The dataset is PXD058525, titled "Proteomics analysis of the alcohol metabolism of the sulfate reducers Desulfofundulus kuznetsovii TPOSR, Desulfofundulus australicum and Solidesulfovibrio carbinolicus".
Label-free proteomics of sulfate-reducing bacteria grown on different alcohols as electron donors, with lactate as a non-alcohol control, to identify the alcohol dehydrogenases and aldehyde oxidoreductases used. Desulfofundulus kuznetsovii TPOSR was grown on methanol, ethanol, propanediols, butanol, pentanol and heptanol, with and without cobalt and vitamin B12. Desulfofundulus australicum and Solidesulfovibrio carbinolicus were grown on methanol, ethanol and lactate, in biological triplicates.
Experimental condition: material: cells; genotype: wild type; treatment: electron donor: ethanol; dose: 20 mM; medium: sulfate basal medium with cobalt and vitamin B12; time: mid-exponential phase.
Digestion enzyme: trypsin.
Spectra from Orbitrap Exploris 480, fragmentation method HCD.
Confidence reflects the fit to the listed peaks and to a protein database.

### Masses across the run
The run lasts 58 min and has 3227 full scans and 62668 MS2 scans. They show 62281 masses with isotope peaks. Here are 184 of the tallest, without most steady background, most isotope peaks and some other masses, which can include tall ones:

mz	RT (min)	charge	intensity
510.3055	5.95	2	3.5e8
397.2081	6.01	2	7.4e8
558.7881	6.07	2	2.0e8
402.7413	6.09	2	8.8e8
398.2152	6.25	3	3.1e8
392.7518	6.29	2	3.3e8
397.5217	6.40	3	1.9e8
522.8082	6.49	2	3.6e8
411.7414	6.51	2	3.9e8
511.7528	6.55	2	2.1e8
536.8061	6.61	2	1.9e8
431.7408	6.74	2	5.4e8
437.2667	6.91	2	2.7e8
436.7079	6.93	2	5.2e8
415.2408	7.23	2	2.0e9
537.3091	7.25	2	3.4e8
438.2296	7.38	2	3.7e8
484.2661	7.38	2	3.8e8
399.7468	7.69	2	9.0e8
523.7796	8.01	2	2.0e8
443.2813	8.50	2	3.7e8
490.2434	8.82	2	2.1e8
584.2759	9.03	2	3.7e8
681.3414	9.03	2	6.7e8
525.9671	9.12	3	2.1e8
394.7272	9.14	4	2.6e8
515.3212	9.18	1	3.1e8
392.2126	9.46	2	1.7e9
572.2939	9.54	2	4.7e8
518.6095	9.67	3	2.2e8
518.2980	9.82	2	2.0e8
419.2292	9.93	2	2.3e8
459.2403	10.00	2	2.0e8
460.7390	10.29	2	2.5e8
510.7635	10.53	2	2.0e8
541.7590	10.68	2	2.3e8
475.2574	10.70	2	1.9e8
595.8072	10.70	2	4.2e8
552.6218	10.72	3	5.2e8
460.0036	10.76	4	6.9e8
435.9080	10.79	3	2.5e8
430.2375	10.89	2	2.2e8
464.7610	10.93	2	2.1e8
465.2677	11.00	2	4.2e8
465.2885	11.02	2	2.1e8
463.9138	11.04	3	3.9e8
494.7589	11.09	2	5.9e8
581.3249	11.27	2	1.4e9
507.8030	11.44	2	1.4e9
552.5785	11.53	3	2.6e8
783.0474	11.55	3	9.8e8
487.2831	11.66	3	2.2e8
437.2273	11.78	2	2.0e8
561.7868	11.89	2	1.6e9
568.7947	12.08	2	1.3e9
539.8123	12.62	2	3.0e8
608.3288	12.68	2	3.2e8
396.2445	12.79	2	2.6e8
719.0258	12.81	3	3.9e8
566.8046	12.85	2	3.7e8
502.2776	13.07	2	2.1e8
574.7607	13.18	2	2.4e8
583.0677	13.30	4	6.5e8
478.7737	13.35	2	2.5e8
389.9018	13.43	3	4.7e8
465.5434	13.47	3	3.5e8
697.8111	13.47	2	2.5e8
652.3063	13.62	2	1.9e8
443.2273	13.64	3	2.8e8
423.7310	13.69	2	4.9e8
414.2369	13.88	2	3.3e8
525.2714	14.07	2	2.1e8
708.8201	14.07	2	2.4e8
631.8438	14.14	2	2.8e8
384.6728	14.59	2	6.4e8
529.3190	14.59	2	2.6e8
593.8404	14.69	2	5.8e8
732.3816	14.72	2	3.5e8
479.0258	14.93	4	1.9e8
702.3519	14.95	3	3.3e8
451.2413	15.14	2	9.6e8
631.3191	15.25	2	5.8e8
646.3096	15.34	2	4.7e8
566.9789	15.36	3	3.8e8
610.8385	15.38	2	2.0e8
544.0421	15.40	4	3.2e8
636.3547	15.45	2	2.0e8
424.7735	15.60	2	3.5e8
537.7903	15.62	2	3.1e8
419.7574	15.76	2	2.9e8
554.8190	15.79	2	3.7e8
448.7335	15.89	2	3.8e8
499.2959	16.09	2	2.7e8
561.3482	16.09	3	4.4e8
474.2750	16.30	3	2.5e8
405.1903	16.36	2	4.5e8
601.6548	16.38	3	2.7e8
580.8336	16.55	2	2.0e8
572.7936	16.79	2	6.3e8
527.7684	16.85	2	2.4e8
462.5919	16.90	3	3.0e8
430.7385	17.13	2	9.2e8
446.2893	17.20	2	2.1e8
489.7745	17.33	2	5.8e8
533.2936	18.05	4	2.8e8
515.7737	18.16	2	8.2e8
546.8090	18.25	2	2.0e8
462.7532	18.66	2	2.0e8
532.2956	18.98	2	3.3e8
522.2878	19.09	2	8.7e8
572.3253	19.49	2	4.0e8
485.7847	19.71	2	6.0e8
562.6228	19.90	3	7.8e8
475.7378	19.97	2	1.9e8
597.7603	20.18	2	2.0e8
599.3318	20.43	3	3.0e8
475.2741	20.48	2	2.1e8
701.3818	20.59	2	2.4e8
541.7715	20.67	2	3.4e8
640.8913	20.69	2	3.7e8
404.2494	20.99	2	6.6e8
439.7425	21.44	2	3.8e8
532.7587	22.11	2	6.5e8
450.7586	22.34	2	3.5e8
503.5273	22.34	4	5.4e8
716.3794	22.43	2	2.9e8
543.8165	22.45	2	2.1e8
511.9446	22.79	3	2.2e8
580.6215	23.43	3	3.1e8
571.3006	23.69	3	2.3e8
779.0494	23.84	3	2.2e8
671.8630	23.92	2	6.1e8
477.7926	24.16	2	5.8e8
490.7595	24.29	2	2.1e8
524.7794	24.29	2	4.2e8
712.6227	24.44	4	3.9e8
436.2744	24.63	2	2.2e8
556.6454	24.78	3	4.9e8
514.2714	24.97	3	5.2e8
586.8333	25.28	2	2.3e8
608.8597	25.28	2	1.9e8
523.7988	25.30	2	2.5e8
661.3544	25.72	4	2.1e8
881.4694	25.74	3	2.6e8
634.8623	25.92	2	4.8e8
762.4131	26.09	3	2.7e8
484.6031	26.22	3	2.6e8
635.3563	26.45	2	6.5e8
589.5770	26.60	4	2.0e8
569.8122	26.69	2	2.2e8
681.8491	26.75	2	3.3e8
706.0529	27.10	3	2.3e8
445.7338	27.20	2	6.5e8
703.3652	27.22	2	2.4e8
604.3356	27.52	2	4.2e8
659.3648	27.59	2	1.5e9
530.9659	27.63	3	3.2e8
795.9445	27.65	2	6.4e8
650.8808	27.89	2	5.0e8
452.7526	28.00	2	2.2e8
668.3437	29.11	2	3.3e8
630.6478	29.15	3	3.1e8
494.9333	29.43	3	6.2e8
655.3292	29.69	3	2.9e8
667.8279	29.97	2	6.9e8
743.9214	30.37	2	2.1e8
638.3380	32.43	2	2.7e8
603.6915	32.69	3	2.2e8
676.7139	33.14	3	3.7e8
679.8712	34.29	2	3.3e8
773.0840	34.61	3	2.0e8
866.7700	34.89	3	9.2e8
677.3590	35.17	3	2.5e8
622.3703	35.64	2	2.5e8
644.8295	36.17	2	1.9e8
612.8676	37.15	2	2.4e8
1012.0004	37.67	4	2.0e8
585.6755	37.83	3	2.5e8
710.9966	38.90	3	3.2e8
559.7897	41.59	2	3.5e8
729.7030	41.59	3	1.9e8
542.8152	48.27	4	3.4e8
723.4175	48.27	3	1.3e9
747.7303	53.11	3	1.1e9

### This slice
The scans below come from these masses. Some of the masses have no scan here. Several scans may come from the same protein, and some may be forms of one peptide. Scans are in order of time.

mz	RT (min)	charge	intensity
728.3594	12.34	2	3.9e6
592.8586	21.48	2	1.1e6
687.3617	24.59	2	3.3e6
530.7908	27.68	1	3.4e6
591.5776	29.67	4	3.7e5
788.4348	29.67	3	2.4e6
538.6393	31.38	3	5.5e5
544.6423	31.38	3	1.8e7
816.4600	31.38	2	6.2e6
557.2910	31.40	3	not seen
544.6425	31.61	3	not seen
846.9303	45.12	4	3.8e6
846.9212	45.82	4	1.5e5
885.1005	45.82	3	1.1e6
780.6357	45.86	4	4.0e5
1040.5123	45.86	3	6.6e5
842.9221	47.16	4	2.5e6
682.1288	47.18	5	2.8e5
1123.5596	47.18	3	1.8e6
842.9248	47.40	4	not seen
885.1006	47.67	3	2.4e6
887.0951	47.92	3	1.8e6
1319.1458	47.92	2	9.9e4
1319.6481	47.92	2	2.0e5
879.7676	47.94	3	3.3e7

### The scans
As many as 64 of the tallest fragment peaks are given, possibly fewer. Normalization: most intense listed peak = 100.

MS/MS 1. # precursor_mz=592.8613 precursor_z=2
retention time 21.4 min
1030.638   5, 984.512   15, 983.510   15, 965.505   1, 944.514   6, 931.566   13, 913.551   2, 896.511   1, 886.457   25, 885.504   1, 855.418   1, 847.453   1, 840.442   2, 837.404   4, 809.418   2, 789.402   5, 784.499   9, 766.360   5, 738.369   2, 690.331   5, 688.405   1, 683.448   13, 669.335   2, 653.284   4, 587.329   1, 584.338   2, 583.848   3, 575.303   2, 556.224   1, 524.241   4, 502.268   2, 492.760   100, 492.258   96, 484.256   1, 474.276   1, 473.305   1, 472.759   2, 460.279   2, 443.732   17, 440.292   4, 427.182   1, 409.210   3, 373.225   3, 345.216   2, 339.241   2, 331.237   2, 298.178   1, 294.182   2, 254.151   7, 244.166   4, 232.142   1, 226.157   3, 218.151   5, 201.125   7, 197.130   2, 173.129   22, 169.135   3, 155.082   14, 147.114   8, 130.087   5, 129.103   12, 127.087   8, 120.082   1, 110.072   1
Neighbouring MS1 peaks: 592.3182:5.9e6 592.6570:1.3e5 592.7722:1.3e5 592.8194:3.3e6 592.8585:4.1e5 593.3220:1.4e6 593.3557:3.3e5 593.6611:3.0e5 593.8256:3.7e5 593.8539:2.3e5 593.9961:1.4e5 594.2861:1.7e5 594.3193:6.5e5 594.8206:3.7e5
Top candidate: GPVFTPIKTPK
Posterior probability: 99%
Peak assignments:
imm(F) 120.082
a2 127.087
y1-H2O 129.103
y1-NH3 130.087
y1 147.114
b2 155.082
a3 226.157
y2 244.166
b3 254.151
PIK internal 339.241
y3 345.216
TPIK internal 440.292
y4 473.305
a5 474.276
b5-H2O 484.256
b5 502.268
parent-H2O^2 583.848
parent-NH3^2 584.338
y6 683.448
y7 784.499
y8-H2O 913.551
y8 931.566
y9 1030.638

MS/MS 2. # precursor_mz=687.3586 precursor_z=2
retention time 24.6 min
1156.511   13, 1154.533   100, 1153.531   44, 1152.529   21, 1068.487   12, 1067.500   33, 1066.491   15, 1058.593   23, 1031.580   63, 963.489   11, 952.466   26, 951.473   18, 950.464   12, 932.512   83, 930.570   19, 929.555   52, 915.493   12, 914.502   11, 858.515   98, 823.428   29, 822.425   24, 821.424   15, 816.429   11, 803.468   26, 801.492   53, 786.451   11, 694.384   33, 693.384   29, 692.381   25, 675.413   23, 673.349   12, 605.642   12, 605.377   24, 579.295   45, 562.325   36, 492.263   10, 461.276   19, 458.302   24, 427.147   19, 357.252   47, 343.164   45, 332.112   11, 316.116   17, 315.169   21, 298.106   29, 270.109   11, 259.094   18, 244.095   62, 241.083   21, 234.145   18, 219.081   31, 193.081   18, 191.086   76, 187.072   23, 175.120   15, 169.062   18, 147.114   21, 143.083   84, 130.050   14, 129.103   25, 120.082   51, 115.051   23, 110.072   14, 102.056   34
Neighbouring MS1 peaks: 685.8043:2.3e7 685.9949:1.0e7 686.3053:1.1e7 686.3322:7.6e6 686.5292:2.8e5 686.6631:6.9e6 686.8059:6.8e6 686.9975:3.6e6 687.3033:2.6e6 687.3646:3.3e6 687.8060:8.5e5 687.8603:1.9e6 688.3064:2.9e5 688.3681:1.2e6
Top candidate: EGEEAGPVFTPIK
Posterior probability: 99%
Peak assignments:
a1 102.056
imm(F) 120.082
y1-H2O 129.103
y1 147.114
b2-H2O 169.062
b2 187.072
b3-H2O 298.106
b3 316.116
y3 357.252
b4-H2O 427.147
y4 458.302
y7 801.492
y8 858.515
y9 929.555
y10 1058.593
Apparently also in the isolation window: GGEVVEQITGAVSK, charge 2, m/z 687.37; its peaks: b2 115.051, y2 234.145, b3 244.095, b4 343.164, y5 461.276, y6 562.325, y7 675.413, y8 803.468, y9 932.512, y10 1031.580

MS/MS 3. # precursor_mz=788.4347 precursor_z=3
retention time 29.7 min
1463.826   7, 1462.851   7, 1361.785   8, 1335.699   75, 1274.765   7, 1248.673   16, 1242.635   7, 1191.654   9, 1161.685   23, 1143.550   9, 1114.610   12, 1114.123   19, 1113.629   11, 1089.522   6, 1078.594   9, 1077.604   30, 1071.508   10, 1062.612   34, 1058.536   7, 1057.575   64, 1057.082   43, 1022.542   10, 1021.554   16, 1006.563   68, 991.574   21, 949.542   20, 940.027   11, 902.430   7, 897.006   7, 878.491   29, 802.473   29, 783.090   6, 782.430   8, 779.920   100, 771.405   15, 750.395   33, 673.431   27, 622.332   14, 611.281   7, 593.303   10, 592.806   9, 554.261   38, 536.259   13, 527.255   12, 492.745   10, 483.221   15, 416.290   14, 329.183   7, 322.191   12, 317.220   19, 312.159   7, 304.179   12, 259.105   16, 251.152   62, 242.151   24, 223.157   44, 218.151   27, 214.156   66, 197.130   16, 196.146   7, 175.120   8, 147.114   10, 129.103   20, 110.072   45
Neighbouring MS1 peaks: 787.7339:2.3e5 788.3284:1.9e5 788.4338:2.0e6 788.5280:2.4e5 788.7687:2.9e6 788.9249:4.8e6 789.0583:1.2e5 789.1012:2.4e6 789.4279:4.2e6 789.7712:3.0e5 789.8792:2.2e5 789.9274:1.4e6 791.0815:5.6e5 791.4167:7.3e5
Top candidate: HLAYSSELTSLVALKQANYVR
Posterior probability: 99%
Peak assignments:
imm(H) 110.072
y1 175.120
a2 223.157
b2 251.152
b3-H2O 304.179
b3 322.191
b9-H2O^2 492.745
b10-H2O^2 536.259
b11-H2O^2 592.806
b11-H2O^2 isotope 593.303
y5 622.332
y6 750.395
parent-H2O^3 782.430
y7 878.491
y17^2 940.027
y8 991.574
y18^2 1021.554
y19^2 1057.082
y19^2 isotope 1057.575
y9 1062.612
b10-H2O 1071.508
b10 1089.522
y20^2 1113.629
y20^2 isotope 1114.123
y10 1161.685
y11 1274.765
y12 1361.785
y13 1462.851
Apparently also in the isolation window: QISGNAGFEGSIVVAK, charge 2, m/z 788.93; its peaks: y1 147.114, y2 218.151, b2 242.151, y3 317.220, b3 329.183, y4 416.290, y7 673.431, y8 802.473, y9 949.542, y10 1006.563, y11 1077.604, y13 1248.673, y14 1335.699

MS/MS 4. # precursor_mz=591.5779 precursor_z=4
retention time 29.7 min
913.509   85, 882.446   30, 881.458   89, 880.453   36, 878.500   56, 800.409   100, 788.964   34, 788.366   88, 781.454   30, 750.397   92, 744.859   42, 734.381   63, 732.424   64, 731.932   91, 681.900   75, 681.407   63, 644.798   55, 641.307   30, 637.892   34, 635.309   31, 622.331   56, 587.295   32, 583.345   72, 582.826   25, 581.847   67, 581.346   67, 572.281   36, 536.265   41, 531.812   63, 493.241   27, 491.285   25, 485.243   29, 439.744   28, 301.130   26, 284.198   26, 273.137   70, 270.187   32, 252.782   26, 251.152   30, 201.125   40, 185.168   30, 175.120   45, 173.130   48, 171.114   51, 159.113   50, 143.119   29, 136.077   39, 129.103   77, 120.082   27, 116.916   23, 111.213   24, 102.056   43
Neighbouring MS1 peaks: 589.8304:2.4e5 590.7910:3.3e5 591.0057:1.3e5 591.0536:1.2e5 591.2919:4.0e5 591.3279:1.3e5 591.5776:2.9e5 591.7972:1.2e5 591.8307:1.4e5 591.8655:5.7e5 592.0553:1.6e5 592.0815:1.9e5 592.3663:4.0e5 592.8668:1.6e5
Same neutral mass as scan 3, at another charge and at about the same time. Shared peaks include scan 3's b2, y1, y5, y6 and y7.
Top candidate: HLAYSSELTSLVALKQANYVR
Posterior probability: 99%
Peak assignments:
imm(E) 102.056
imm(Y) 136.077
y1 175.120
b2 251.152
LVA internal 284.198
y7^2 439.744
y9^2 531.812
b10-H2O^2 536.265
b5 572.281
y10^2 581.346
y10^2 isotope 581.847
y5 622.331
y11^2 637.892
b6-H2O 641.307
y12^2 681.407
y13^2 731.932
y6 750.397
b7 788.366
y7 878.500

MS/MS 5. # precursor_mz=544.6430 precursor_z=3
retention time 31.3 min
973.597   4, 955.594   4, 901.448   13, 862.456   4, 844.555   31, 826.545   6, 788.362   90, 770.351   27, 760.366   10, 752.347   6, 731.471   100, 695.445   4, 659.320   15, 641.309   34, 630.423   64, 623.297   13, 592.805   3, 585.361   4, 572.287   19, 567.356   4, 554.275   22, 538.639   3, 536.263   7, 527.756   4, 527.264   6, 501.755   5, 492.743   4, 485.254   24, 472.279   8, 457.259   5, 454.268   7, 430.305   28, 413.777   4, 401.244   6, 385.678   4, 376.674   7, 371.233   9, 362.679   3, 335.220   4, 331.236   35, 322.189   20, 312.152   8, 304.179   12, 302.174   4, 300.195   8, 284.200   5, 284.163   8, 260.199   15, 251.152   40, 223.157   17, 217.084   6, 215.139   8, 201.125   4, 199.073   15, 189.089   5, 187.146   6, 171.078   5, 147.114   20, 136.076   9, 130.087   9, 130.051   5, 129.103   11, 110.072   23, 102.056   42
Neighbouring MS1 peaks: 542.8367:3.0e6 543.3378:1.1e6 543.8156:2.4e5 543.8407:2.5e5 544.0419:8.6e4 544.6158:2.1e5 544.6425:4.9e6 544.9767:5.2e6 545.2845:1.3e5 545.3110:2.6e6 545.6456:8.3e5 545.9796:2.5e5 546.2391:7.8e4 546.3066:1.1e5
Against scan 3, the neutral mass is about 731.38 Da lighter. The peaks in common include that scan's b2 and b3. Shifted by that mass: that scan's y7 to 147.114 (y1 here), y8 to 260.199 (y2 here), y9 to 331.236 (y3 here), y10 to 430.305 (y4 here), y12 to 630.423 (y6 here).
Top candidate: HLAYSSELTSLVALK
Posterior probability: 99%
Peak assignments:
imm(E) 102.056
imm(H) 110.072
y1-H2O 129.103
y1-NH3 130.087
imm(Y) 136.076
y1 147.114
TS-H2O internal 171.078
LT-CO internal 187.146
TS internal 189.089
SE-H2O internal 199.073
SL internal 201.125
LT internal 215.139
SE internal 217.084
a2 223.157
b2 251.152
y2 260.199
LTS-H2O internal 284.163
LVA internal 284.200
SLV internal 300.195
LTS internal 302.174
b3-H2O 304.179
b3 322.189
y3 331.236
SLVA internal 371.233
b7-H2O^2 385.678
TSLV internal 401.244
y8-H2O^2 413.777
y4 430.305
a4 457.259
b4 485.254
b9-H2O^2 492.743
b9^2 501.755
b10-H2O^2 536.263
parent-H2O^3 538.639
b5-H2O 554.275
b5 572.287
b11-H2O^2 592.805
y6 630.423
b6-H2O 641.309
b6 659.320
y7 731.471
a7 760.366
b7-H2O 770.351
b7 788.362
y8-H2O 826.545
y8 844.555
b8 901.448
y9-H2O 955.594
y9 973.597

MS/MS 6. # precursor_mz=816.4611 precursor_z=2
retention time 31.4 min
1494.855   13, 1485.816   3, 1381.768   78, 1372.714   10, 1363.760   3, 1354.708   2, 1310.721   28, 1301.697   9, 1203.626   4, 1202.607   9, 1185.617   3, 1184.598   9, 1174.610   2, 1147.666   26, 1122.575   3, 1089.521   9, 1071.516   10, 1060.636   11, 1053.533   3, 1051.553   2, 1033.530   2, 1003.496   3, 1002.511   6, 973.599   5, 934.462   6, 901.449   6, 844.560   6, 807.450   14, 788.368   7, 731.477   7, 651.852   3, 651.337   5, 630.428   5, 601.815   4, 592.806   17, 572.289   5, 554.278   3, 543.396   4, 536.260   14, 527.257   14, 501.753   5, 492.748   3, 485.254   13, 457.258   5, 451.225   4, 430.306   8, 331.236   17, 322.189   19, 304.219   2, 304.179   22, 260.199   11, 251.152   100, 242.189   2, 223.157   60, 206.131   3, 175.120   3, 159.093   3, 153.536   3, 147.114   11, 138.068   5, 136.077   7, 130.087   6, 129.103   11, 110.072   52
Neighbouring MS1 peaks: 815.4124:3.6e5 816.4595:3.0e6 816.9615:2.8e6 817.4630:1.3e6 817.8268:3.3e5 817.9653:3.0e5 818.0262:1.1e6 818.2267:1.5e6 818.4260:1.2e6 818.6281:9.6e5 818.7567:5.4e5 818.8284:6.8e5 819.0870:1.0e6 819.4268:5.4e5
Same neutral mass as scan 5, in a different charge state and at about the same time. Recurring here: that scan's y1, y2, y3, y4, y6, y7, y8 and y9.
Top candidate: HLAYSSELTSLVALK
Posterior probability: 99%
Peak assignments:
imm(H) 110.072
y1-H2O 129.103
y1-NH3 130.087
imm(Y) 136.077
y1 147.114
a2 223.157
y2-H2O 242.189
b2 251.152
y2 260.199
b3-H2O 304.179
b3 322.189
y3 331.236
y4 430.306
b8^2 451.225
a4 457.258
b4 485.254
b9-H2O^2 492.748
b9^2 501.753
b10-H2O^2 536.260
y5 543.396
b5-H2O 554.278
b5 572.289
b11-H2O^2 592.806
b11^2 601.815
y6 630.428
b12^2 651.337
y7 731.477
b7 788.368
parent-H2O^2 807.450
y8 844.560
b8 901.449
y9 973.599
b9 1002.511
y10 1060.636
b10-H2O 1071.516
b10 1089.521
y11 1147.666
b11-H2O 1184.598
b11 1202.607
b12 1301.697
y12 1310.721
b13-H2O 1354.708
y13-H2O 1363.760
b13 1372.714
y13 1381.768
b14 1485.816
y14 1494.855

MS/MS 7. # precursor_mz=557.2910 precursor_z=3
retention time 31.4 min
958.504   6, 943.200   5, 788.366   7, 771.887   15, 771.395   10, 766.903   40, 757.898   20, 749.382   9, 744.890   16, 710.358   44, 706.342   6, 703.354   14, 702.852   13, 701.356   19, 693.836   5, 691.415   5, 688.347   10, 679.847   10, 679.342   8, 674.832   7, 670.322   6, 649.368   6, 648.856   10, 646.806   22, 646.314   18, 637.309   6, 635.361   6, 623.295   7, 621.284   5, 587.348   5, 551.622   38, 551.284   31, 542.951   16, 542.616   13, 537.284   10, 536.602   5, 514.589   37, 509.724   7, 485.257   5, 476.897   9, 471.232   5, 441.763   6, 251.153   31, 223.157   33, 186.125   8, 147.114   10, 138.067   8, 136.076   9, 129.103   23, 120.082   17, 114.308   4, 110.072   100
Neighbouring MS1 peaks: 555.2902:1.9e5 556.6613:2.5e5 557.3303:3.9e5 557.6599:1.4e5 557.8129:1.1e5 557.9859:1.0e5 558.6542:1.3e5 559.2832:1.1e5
Top candidate: no peptide assigned

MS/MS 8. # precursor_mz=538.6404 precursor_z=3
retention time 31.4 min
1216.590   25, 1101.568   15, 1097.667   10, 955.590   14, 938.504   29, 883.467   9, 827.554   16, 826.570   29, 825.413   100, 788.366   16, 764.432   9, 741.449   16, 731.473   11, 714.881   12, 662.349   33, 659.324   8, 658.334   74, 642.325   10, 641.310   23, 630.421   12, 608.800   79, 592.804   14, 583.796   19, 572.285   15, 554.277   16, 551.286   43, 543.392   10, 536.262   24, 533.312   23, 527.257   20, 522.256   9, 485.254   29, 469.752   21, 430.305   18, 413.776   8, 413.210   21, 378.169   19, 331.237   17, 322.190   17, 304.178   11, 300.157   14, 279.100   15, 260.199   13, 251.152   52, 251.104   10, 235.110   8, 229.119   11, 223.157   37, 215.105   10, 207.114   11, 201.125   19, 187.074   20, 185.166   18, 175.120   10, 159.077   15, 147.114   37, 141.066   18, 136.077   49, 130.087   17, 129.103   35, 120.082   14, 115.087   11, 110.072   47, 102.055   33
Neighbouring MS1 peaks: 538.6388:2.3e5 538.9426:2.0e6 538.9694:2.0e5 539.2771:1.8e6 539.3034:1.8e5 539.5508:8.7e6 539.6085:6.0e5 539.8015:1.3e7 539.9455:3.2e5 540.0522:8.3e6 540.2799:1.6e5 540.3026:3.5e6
Relative to scan 5, the neutral mass is about 18.01 Da lighter. Shared peaks include that scan's b5, b6, b7, y1, y2, y3, y4 and y6. Moved by the same mass: scan 5's y9 to 955.590.
Top candidate: HLAYSSELT(-18.01)SLVALK
Posterior probability: 50%
Peak assignments:
imm(E) 102.055
imm(H) 110.072
y1-H2O 129.103
y1-NH3 130.087
imm(Y) 136.077
y1 147.114
a2 223.157
b2 251.152
y2 260.199
b3-H2O 304.178
b3 322.190
y3 331.237
y8^2 413.776
y4 430.305
b4 485.254
b10-H2O^2 527.257
b10^2 536.262
y5 543.392
b5-H2O 554.277
b5 572.285
b11-H2O^2 583.796
b11^2 592.804
y6 630.421
b6-H2O 641.310
b6 659.324
b7 788.366
y9 955.590

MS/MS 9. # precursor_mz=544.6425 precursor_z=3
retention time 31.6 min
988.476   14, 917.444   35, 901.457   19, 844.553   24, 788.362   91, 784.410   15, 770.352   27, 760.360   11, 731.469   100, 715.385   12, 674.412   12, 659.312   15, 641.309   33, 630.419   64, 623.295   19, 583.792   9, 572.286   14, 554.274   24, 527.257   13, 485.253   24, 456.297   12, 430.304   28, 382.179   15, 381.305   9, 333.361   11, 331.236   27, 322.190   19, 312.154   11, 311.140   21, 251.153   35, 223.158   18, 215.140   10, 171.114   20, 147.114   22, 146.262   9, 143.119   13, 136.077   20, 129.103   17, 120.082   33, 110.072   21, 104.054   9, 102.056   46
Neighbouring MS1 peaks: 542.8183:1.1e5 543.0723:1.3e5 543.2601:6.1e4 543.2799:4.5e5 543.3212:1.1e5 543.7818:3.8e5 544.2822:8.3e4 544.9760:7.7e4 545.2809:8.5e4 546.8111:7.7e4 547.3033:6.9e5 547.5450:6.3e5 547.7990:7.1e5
Same precursor as scan 5 and at about the same time. Shared peaks include that scan's b7, b8, y1, y3, y4, y6, y7 and y8.
Top candidate: HLAYSSELTSLVALK
Posterior probability: 99%
Peak assignments:
imm(E) 102.056
imm(H) 110.072
y1-H2O 129.103
imm(Y) 136.077
VA-CO internal 143.119
y1 147.114
VA internal 171.114
LT internal 215.140
a2 223.158
b2 251.153
b3 322.190
y3 331.236
y4 430.304
b4 485.253
b5-H2O 554.274
b5 572.286
y6 630.419
b6-H2O 641.309
b6 659.312
y7 731.469
b7-H2O 770.352
b7 788.362
y8 844.553
b8 901.457

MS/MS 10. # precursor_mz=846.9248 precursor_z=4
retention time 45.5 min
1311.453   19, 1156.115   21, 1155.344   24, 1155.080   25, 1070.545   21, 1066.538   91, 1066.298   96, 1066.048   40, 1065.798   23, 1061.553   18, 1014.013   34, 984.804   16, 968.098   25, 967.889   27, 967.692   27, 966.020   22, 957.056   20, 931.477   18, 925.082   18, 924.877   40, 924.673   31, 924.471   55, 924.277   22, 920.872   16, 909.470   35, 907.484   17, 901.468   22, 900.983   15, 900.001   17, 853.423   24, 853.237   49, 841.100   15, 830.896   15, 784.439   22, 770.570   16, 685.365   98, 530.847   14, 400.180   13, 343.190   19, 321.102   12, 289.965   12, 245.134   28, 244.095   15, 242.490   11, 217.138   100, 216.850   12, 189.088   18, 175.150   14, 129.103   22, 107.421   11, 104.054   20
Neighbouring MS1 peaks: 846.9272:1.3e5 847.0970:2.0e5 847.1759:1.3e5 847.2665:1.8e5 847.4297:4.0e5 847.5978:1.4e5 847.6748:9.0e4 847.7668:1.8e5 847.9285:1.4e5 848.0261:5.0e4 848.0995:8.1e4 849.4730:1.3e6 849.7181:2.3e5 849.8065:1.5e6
Top candidate: QANYVREKLDDAVAMIIYDNMM(+15.99)VPGINER
Posterior probability: 55%
Peak assignments:
imm(M) 104.054
y6^2 343.190
y6 685.365
y7 784.439
b16^2 909.470
y8 931.477
b17^2 966.020

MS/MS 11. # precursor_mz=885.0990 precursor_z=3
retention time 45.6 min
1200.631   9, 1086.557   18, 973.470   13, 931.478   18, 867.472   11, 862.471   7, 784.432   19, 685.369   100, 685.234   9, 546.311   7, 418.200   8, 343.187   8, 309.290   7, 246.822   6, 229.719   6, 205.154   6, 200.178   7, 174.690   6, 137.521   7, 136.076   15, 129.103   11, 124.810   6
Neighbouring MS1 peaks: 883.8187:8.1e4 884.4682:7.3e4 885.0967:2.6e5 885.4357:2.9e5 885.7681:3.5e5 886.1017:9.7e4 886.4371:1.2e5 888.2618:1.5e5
Top candidate: EKLDDAVAMIIYDNMM(+15.99)VPGINER
Posterior probability: 80%
Competing matches: EKLDDAVAMIIYDNM(+15.99)MVPGINER, probability 10%
The fragments leave the site open.
Peak assignments for the leading candidate:
imm(Y) 136.076
y6^2 343.187
y3 418.200
y6 685.369
y7 784.432
y8-CH4SO 867.472
y8 931.478
b9 973.470
b10 1086.557

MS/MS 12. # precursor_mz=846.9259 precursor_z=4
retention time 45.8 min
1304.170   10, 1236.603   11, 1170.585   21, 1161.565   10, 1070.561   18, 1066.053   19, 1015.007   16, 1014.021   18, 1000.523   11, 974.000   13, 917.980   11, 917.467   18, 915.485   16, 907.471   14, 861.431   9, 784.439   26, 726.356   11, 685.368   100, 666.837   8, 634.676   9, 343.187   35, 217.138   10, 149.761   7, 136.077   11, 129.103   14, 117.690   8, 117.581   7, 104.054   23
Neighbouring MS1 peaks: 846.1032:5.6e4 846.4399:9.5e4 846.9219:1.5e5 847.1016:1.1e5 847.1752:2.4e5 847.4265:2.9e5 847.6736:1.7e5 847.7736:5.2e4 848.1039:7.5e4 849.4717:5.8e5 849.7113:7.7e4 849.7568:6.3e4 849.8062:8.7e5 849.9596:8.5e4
Top candidate: QANYVREKLDDAVAM(+15.99)IIYDNMMVPGINER
Posterior probability: 90%
Peak assignments:
imm(M) 104.054
imm(Y) 136.077
y6^2 343.187
b11^2 666.837
y6 685.368
y7 784.439
b7 861.431
y8 915.485
b16^2 917.467
b17^2 974.000
b20-NH3^2 1161.565

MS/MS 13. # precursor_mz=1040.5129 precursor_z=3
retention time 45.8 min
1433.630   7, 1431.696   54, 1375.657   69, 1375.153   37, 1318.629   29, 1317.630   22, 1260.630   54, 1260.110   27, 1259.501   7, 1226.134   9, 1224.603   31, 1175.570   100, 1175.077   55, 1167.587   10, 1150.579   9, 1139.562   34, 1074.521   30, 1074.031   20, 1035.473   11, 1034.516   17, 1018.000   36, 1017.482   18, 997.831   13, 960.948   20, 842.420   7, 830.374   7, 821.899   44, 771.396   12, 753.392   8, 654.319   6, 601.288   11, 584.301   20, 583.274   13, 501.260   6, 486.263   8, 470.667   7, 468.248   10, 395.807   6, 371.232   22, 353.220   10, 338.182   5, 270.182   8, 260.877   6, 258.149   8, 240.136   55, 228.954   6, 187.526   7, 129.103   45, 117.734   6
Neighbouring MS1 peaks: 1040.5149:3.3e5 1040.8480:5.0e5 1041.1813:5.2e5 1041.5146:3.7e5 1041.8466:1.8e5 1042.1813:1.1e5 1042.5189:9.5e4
Top candidate: EKLDDAVAMIIYDNMMVPGINERYYR
Posterior probability: 99%
Peak assignments:
b2-H2O 240.136
b2 258.149
y2 338.182
b3-H2O 353.220
b3 371.232
b4-H2O 468.248
b4 486.263
b5-H2O 583.274
y9^2 584.301
b5 601.288
b6-H2O 654.319
b7-H2O 753.392
b7 771.396
y13^2 821.899
b8 842.420
y15^2 960.948
y16^2 1017.482
parent-H2O^3 1034.516
y17^2 1074.031
y18^2 1139.562
y9-NH3 1150.579
y9 1167.587
y19^2 1175.077
y19^2 isotope 1175.570
y20^2 1224.603
y21^2 1260.110
y22^2 1317.630
y23^2 1375.153
y23^2 isotope 1375.657
y24^2 1431.696

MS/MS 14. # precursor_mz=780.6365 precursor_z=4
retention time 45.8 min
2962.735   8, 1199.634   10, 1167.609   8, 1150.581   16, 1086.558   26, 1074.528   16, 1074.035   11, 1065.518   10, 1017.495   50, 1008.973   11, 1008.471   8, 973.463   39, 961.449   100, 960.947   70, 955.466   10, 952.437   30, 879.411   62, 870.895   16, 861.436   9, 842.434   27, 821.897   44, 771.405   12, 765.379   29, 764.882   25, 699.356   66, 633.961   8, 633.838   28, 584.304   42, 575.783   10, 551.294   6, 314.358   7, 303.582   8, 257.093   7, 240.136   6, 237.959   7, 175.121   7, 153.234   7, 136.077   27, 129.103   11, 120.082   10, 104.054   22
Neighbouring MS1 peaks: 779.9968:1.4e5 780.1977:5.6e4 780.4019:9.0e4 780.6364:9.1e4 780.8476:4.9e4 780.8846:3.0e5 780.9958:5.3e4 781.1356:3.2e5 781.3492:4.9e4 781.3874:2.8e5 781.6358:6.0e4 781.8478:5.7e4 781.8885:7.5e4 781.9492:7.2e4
The same neutral mass as scan 13, in a different charge state and at about the same time. Recurring here: scan 13's b7, b8, y9, y9^2, y13^2, y15^2, y16^2 and y17^2.
Top candidate: EKLDDAVAMIIYDNMMVPGINERYYR
Posterior probability: 90%
Peak assignments:
imm(M) 104.054
imm(Y) 136.077
y1 175.121
b2-H2O 240.136
y9-NH3^2 575.783
y9^2 584.304
y10^2 633.838
y11^2 699.356
y12^2 764.882
y12^2 isotope 765.379
b7 771.405
y13^2 821.897
b8 842.434
y14-NH3^2 870.895
y14^2 879.411
y15-NH3^2 952.437
b9-H2O 955.466
y15^2 960.947
y15^2 isotope 961.449
b9 973.463
y16-H2O^2 1008.471
y16-NH3^2 1008.973
y16^2 1017.495
y17-NH3^2 1065.518
y17^2 1074.035
y17^2 isotope 1074.528
b10 1086.558
y9-NH3 1150.581
y9 1167.609
b11 1199.634

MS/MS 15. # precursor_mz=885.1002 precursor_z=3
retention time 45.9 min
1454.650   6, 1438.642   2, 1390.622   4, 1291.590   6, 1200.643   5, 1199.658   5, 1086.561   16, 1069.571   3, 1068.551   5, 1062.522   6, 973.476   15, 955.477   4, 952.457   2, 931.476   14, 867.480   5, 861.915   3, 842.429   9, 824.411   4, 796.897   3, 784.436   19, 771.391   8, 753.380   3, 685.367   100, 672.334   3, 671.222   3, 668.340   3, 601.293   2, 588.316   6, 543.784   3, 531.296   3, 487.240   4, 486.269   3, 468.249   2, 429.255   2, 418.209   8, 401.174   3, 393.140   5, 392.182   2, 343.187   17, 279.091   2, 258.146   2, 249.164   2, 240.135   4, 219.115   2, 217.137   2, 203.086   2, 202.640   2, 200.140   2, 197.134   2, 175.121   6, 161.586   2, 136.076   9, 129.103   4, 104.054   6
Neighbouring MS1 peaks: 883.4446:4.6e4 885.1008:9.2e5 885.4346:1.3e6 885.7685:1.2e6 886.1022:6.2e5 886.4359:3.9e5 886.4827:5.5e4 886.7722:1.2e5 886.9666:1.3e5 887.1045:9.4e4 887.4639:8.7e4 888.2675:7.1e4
Relative to scan 12, this peptide measures about 731.40 Da lighter. Recurring here: that scan's y6, y6^2 and y7.
Top candidate: EKLDDAVAMIIYDNMM(+15.99)VPGINER
Posterior probability: 98%
Peak assignments:
imm(M) 104.054
imm(Y) 136.076
y1 175.121
AM internal 203.086
b2-H2O 240.135
b2 258.146
y6^2 343.187
IYD internal 392.182
y3-NH3 401.174
y3 418.209
AMII internal 429.255
b4-H2O 468.249
b4 486.269
b9^2 487.240
y4 531.296
b10^2 543.784
y5 588.316
b5 601.293
y6-NH3 668.340
b6 672.334
y6 685.367
b7-H2O 753.380
b7 771.391
y7 784.436
b8-H2O 824.411
b8 842.429
b15^2 861.915
y8-CH4SO 867.480
y8 931.476
b9-H2O 955.477
b9 973.476
y9 1062.522
b10-H2O 1068.551
b10 1086.561
b11 1199.658
y11 1291.590
y12 1454.650

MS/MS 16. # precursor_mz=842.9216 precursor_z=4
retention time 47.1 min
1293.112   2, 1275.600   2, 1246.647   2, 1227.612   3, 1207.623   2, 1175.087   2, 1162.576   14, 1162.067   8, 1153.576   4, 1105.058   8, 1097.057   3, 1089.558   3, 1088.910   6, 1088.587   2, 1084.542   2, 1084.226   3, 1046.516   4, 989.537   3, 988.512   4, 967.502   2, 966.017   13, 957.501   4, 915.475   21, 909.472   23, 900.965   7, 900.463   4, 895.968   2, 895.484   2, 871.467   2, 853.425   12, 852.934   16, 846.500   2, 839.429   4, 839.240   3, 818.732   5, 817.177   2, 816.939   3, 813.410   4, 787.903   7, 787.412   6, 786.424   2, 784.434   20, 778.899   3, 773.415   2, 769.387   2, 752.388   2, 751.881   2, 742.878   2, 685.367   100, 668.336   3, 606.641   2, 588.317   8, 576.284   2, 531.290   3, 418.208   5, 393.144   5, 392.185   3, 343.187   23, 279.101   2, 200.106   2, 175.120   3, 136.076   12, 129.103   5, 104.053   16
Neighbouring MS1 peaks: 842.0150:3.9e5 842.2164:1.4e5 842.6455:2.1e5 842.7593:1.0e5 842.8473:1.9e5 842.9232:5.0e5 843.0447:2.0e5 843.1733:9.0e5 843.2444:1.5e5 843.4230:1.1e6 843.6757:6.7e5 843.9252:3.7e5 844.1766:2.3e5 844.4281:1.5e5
Against scan 12, the neutral mass is about 16.02 Da lighter. Recurring here: scan 12's y6, y6^2, y7 and y8. Moved by the same mass, divided by the ion's charge: scan 12's b16^2 to 909.472.
Top candidate: QANYVREKLDDAVAMIIYDNMMVPGINER
Posterior probability: 99%
Peak assignments:
imm(M) 104.053
imm(Y) 136.076
y1 175.120
b2 200.106
YD internal 279.101
y6^2 343.187
IYD internal 392.185
YDN internal 393.144
y3 418.208
y4 531.290
b5 576.284
y5 588.317
b16^3 606.641
y6-NH3 668.336
y6 685.367
b13-H2O^2 742.878
b13^2 751.881
b13^2 isotope 752.388
b14-NH3^2 778.899
y7 784.434
b14^2 787.412
b21^3 818.732
b15^2 852.934
b16-H2O^2 900.463
b16-NH3^2 900.965
b16^2 909.472
y8 915.475
b17-NH3^2 957.501
b17^2 966.017
b8 989.537
y9 1046.516
b19^2 1105.058
b20-NH3^2 1153.576
b20^2 1162.067
b20^2 isotope 1162.576
b21^2 1227.612
y11 1275.600
b22^2 1293.112

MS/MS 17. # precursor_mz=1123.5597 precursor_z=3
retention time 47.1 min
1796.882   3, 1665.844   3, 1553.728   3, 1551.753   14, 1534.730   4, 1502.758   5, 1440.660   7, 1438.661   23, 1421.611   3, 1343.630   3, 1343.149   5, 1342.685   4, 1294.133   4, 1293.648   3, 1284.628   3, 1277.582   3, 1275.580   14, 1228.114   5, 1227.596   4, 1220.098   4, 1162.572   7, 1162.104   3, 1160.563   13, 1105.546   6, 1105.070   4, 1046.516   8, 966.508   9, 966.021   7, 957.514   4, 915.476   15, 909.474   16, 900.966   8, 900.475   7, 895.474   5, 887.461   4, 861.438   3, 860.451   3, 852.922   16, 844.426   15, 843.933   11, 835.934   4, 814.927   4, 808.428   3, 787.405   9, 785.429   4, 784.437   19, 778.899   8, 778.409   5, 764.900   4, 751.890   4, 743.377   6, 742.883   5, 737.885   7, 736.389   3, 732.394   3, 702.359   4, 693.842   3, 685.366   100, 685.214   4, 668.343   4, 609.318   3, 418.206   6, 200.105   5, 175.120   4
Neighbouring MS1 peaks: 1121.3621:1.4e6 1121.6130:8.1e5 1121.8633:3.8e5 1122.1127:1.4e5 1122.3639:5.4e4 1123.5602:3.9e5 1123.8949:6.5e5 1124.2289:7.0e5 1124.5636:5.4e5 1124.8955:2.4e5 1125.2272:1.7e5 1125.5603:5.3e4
The same neutral mass as scan 16, at another charge and at about the same time. Shared peaks include that scan's b21^2, y1, y3, y6, y7, y8, y9 and y11.
Top candidate: QANYVREKLDDAVAMIIYDNMMVPGINER
Posterior probability: 98%
Peak assignments:
y1 175.120
b2 200.105
y3 418.206
b10^2 609.318
y6-NH3 668.343
y6 685.366
b12-NH3^2 693.842
b12^2 702.359
b6 732.394
b13-H2O^2 742.883
b13-NH3^2 743.377
b13^2 751.890
b14-H2O^2 778.409
b14-NH3^2 778.899
y7 784.437
b14^2 787.405
b15-H2O^2 843.933
b15-NH3^2 844.426
b15^2 852.922
b7 861.438
b16-H2O^2 900.475
b16-NH3^2 900.966
b16^2 909.474
y8 915.476
b17-NH3^2 957.514
b17^2 966.021
y9 1046.516
b19^2 1105.070
y10 1160.563
b20^2 1162.104
b21^2 1227.596
y11 1275.580
b22-NH3^2 1284.628
y12-NH3 1421.611
y12 1438.661
b13 1502.758
y13-NH3 1534.730
y13 1551.753

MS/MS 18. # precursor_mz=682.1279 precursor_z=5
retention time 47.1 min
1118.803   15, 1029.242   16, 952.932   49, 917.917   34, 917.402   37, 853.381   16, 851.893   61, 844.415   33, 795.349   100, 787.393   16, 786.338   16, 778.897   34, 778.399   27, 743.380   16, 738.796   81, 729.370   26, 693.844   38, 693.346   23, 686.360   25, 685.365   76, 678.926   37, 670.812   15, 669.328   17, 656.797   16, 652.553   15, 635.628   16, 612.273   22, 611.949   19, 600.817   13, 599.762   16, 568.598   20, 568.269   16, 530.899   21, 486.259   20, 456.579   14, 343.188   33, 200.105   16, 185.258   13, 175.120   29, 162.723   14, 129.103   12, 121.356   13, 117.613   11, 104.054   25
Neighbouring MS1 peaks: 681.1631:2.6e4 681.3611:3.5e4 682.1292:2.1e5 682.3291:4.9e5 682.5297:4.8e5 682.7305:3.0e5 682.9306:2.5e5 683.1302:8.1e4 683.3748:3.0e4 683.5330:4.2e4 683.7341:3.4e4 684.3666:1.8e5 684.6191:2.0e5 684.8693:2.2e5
Top candidate: QANYVREKLDDAVAMIIYDNMMVPGINER with a calcium ion in place of two protons (+37.947 Da); the site is not settled
Posterior probability: 40%
Peak assignments:
imm(M) 104.054
y1 175.120
b2 200.105
y6^2 343.188
b8-H2O^2 486.259
b10-NH3^2 600.817
y6 685.365
b12-H2O^2 693.346
b12-NH3^2 693.844
y12^2 738.796
b13-NH3^2 743.380
b14-H2O^2 778.399
b14-NH3^2 778.897
y13-H2O^2 786.338
b14^2 787.393
y13^2 795.349
b15-NH3^2 844.415
y14^2 851.893
y15^2 917.402
y16^2 952.932

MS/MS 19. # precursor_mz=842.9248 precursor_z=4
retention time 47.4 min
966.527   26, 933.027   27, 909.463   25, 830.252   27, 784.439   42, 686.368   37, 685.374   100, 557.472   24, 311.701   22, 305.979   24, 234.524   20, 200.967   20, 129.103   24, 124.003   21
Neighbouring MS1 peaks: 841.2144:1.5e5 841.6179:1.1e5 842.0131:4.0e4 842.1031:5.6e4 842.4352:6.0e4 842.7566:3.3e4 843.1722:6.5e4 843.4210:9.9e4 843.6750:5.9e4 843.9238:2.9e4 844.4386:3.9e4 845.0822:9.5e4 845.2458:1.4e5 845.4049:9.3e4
Same precursor as scan 16 and at about the same time. The peaks in common include that scan's b16^2, y6 and y7.
Top candidate: QANYVREKLDDAVAMIIYDNMMVPGINER
Posterior probability: 60%
Peak assignments:
y6 685.374
y7 784.439
b16^2 909.463

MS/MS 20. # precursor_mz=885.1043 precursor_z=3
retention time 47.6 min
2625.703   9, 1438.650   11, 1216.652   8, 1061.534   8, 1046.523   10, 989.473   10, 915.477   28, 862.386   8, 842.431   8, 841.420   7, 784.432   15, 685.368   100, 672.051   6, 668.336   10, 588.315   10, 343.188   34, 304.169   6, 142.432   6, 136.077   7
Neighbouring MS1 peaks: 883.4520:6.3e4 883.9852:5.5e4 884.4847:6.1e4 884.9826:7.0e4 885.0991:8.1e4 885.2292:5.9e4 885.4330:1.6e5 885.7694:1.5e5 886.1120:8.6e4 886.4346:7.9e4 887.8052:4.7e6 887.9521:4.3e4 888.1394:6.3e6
Same precursor as scan 15, but 2 min later. A modification may sit on another residue here, which would move the fragments between the two sites. The peaks in common include scan 15's b8, y5, y6, y6^2 and y7.
Top candidate: EKLDDAVAM(+15.99)IIYDNMMVPGINER
Posterior probability: 90%
Peak assignments:
imm(Y) 136.077
y6^2 343.188
y5 588.315
y6-NH3 668.336
y6 685.368
y7 784.432
b8 842.431
y8 915.477
b9 989.473
y9 1046.523
y12 1438.650

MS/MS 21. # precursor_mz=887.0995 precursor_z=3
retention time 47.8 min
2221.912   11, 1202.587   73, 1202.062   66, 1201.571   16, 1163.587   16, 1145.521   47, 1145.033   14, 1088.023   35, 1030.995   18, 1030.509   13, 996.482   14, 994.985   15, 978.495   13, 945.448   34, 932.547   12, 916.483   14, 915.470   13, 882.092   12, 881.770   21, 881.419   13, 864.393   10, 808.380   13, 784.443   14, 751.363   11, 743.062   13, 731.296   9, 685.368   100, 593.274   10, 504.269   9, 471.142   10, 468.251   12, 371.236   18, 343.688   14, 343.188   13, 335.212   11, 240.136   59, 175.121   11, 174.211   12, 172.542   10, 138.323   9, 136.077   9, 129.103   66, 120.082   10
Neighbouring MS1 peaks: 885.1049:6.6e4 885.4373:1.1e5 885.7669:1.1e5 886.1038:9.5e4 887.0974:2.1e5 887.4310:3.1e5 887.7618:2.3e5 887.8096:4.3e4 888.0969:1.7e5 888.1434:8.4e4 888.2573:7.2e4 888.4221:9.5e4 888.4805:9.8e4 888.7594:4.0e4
Top candidate: EKLDDAVAMIIYDNMMVPGINER with a sodium ion in place of a proton (+21.982 Da) (unlocalised)
Posterior probability: 40%
Peak assignments:
imm(Y) 136.077
y1 175.121
b2-H2O 240.136
y6^2 343.188
b3 371.236
y6 685.368
y7 784.443
b8 864.393
parent-NH3^3 881.419
y8 915.470
y20^2 1145.033
y21^2 1201.571

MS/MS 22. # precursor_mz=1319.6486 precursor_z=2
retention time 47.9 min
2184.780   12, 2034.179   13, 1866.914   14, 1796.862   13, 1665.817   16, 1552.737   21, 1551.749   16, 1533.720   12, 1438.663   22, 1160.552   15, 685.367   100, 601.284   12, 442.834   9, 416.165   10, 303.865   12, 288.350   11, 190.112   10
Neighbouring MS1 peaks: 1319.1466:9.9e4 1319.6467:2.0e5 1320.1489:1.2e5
Top candidate: EKLDDAVAMIIYDNMMVPGINER picked at isotope +1
Posterior probability: 90%
Peak assignments:
b5 601.284
y6 685.367
y10 1160.552
y12 1438.663
y13-H2O 1533.720
y13 1551.749
y16 1866.914

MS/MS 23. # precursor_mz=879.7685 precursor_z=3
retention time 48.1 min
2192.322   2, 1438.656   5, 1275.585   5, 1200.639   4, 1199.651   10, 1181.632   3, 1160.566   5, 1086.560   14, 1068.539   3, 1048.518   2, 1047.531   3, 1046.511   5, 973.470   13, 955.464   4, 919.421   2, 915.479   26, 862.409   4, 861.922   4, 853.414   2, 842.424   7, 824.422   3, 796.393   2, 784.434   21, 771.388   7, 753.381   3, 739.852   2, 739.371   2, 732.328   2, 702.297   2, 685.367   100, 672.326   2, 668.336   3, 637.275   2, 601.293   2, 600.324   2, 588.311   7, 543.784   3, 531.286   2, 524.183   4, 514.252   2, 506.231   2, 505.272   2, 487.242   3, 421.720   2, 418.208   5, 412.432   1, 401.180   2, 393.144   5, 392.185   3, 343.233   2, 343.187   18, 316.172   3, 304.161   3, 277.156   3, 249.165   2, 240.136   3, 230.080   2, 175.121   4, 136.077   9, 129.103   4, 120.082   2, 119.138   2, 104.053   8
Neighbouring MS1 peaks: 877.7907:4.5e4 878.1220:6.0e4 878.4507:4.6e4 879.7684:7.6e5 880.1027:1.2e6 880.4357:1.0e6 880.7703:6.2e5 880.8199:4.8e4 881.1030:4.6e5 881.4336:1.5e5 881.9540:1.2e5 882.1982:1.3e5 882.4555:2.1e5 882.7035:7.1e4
Relative to scan 15, the neutral mass is about 16.00 Da lighter. Recurring here: that scan's b15^2, y1, y3, y4, y5, y6, y6^2 and y7. Moved by the same mass: that scan's y8 to 915.479, y9 to 1046.511, y11 to 1275.585, y12 to 1438.656.
Top candidate: EKLDDAVAMIIYDNMMVPGINER
Posterior probability: 99%
Peak assignments:
imm(M) 104.053
imm(Y) 136.077
y1 175.121
DN internal 230.080
b2-H2O 240.136
IY internal 277.156
y2 304.161
AMI internal 316.172
y6^2 343.187
a3 343.233
IYD internal 392.185
YDN internal 393.144
y3-NH3 401.180
y3 418.208
b8^2 421.720
b9^2 487.242
IIYD internal 505.272
IYDN internal 506.231
YDNM internal 524.183
y4 531.286
b10^2 543.784
y5 588.311
b11^2 600.324
b5 601.293
y6-NH3 668.336
b6 672.326
y6 685.367
b13^2 739.371
b7-H2O 753.381
b7 771.388
y7 784.434
b14^2 796.393
b8-H2O 824.422
b8 842.424
b15-NH3^2 853.414
b15^2 861.922
y8 915.479
b9-H2O 955.464
b9 973.470
y9 1046.511
b10-H2O 1068.539
b10 1086.560
y10 1160.566
b11-H2O 1181.632
b11 1199.651
y11 1275.585
y12 1438.656

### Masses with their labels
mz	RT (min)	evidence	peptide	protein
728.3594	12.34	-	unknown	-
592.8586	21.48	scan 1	GPVFTPIKTPK	Heterodisulfide reductase subunit A (A0A4P6HU23)
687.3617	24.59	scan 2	EGEEAGPVFTPIK	Heterodisulfide reductase subunit A (A0A4P6HU23)
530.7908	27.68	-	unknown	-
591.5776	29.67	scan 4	HLAYSSELTSLVALKQANYVR	Heterodisulfide reductase subunit A (A0A4P6HU23)
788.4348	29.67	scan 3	HLAYSSELTSLVALKQANYVR	Heterodisulfide reductase subunit A (A0A4P6HU23)
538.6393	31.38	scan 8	HLAYSSELT(-18.01)SLVALK (uncertain)	Heterodisulfide reductase subunit A (A0A4P6HU23), if the peptide is right
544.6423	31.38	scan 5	HLAYSSELTSLVALK	Heterodisulfide reductase subunit A (A0A4P6HU23)
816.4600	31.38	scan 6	HLAYSSELTSLVALK	Heterodisulfide reductase subunit A (A0A4P6HU23)
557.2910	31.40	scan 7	unknown	-
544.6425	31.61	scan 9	HLAYSSELTSLVALK	Heterodisulfide reductase subunit A (A0A4P6HU23)
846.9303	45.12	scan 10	QANYVREKLDDAVAMIIYDNMM(+15.99)VPGINER (uncertain)	Heterodisulfide reductase subunit A (A0A4P6HU23), if the peptide is right
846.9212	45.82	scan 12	QANYVREKLDDAVAM(+15.99)IIYDNMMVPGINER	Heterodisulfide reductase subunit A (A0A4P6HU23)
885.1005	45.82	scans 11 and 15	EKLDDAVAMIIYDNMM(+15.99)VPGINER	Heterodisulfide reductase subunit A (A0A4P6HU23)
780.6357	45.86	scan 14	EKLDDAVAMIIYDNMMVPGINERYYR	Heterodisulfide reductase subunit A (A0A4P6HU23)
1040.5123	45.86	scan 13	EKLDDAVAMIIYDNMMVPGINERYYR	Heterodisulfide reductase subunit A (A0A4P6HU23)
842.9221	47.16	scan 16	QANYVREKLDDAVAMIIYDNMMVPGINER	Heterodisulfide reductase subunit A (A0A4P6HU23)
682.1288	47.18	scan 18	QANYVREKLDDAVAMIIYDNMMVPGINER and a calcium ion in place of two protons (+37.947 Da), position not fixed by the fragments (only a guess)	Heterodisulfide reductase subunit A (A0A4P6HU23), if the peptide is right
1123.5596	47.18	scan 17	QANYVREKLDDAVAMIIYDNMMVPGINER	Heterodisulfide reductase subunit A (A0A4P6HU23)
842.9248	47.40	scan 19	QANYVREKLDDAVAMIIYDNMMVPGINER (uncertain)	Heterodisulfide reductase subunit A (A0A4P6HU23), if the peptide is right
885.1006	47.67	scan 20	EKLDDAVAM(+15.99)IIYDNMMVPGINER	Heterodisulfide reductase subunit A (A0A4P6HU23)
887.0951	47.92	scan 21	EKLDDAVAMIIYDNMMVPGINER with a sodium ion in place of a proton (+21.982 Da); the site is not settled (only a guess)	Heterodisulfide reductase subunit A (A0A4P6HU23), if the peptide is right
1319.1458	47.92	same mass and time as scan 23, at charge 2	EKLDDAVAMIIYDNMMVPGINER	Heterodisulfide reductase subunit A (A0A4P6HU23)
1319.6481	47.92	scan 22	EKLDDAVAMIIYDNMMVPGINER picked at isotope +1	Heterodisulfide reductase subunit A (A0A4P6HU23)
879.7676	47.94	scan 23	EKLDDAVAMIIYDNMMVPGINER	Heterodisulfide reductase subunit A (A0A4P6HU23)

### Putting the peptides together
- Scans 1, 2, 3, 4, 5, 6, 9, 11, 12, 13, 14, 15, 16, 17, 20, 22 and 23: 7 peptides of Heterodisulfide reductase subunit A (C3Y92_17695, A0A4P6HU23, Solidesulfovibrio carbinolicus). These scans cover residues 341-403 of its 763 residues. Scans 8, 10, 18, 19 and 21 may belong here too.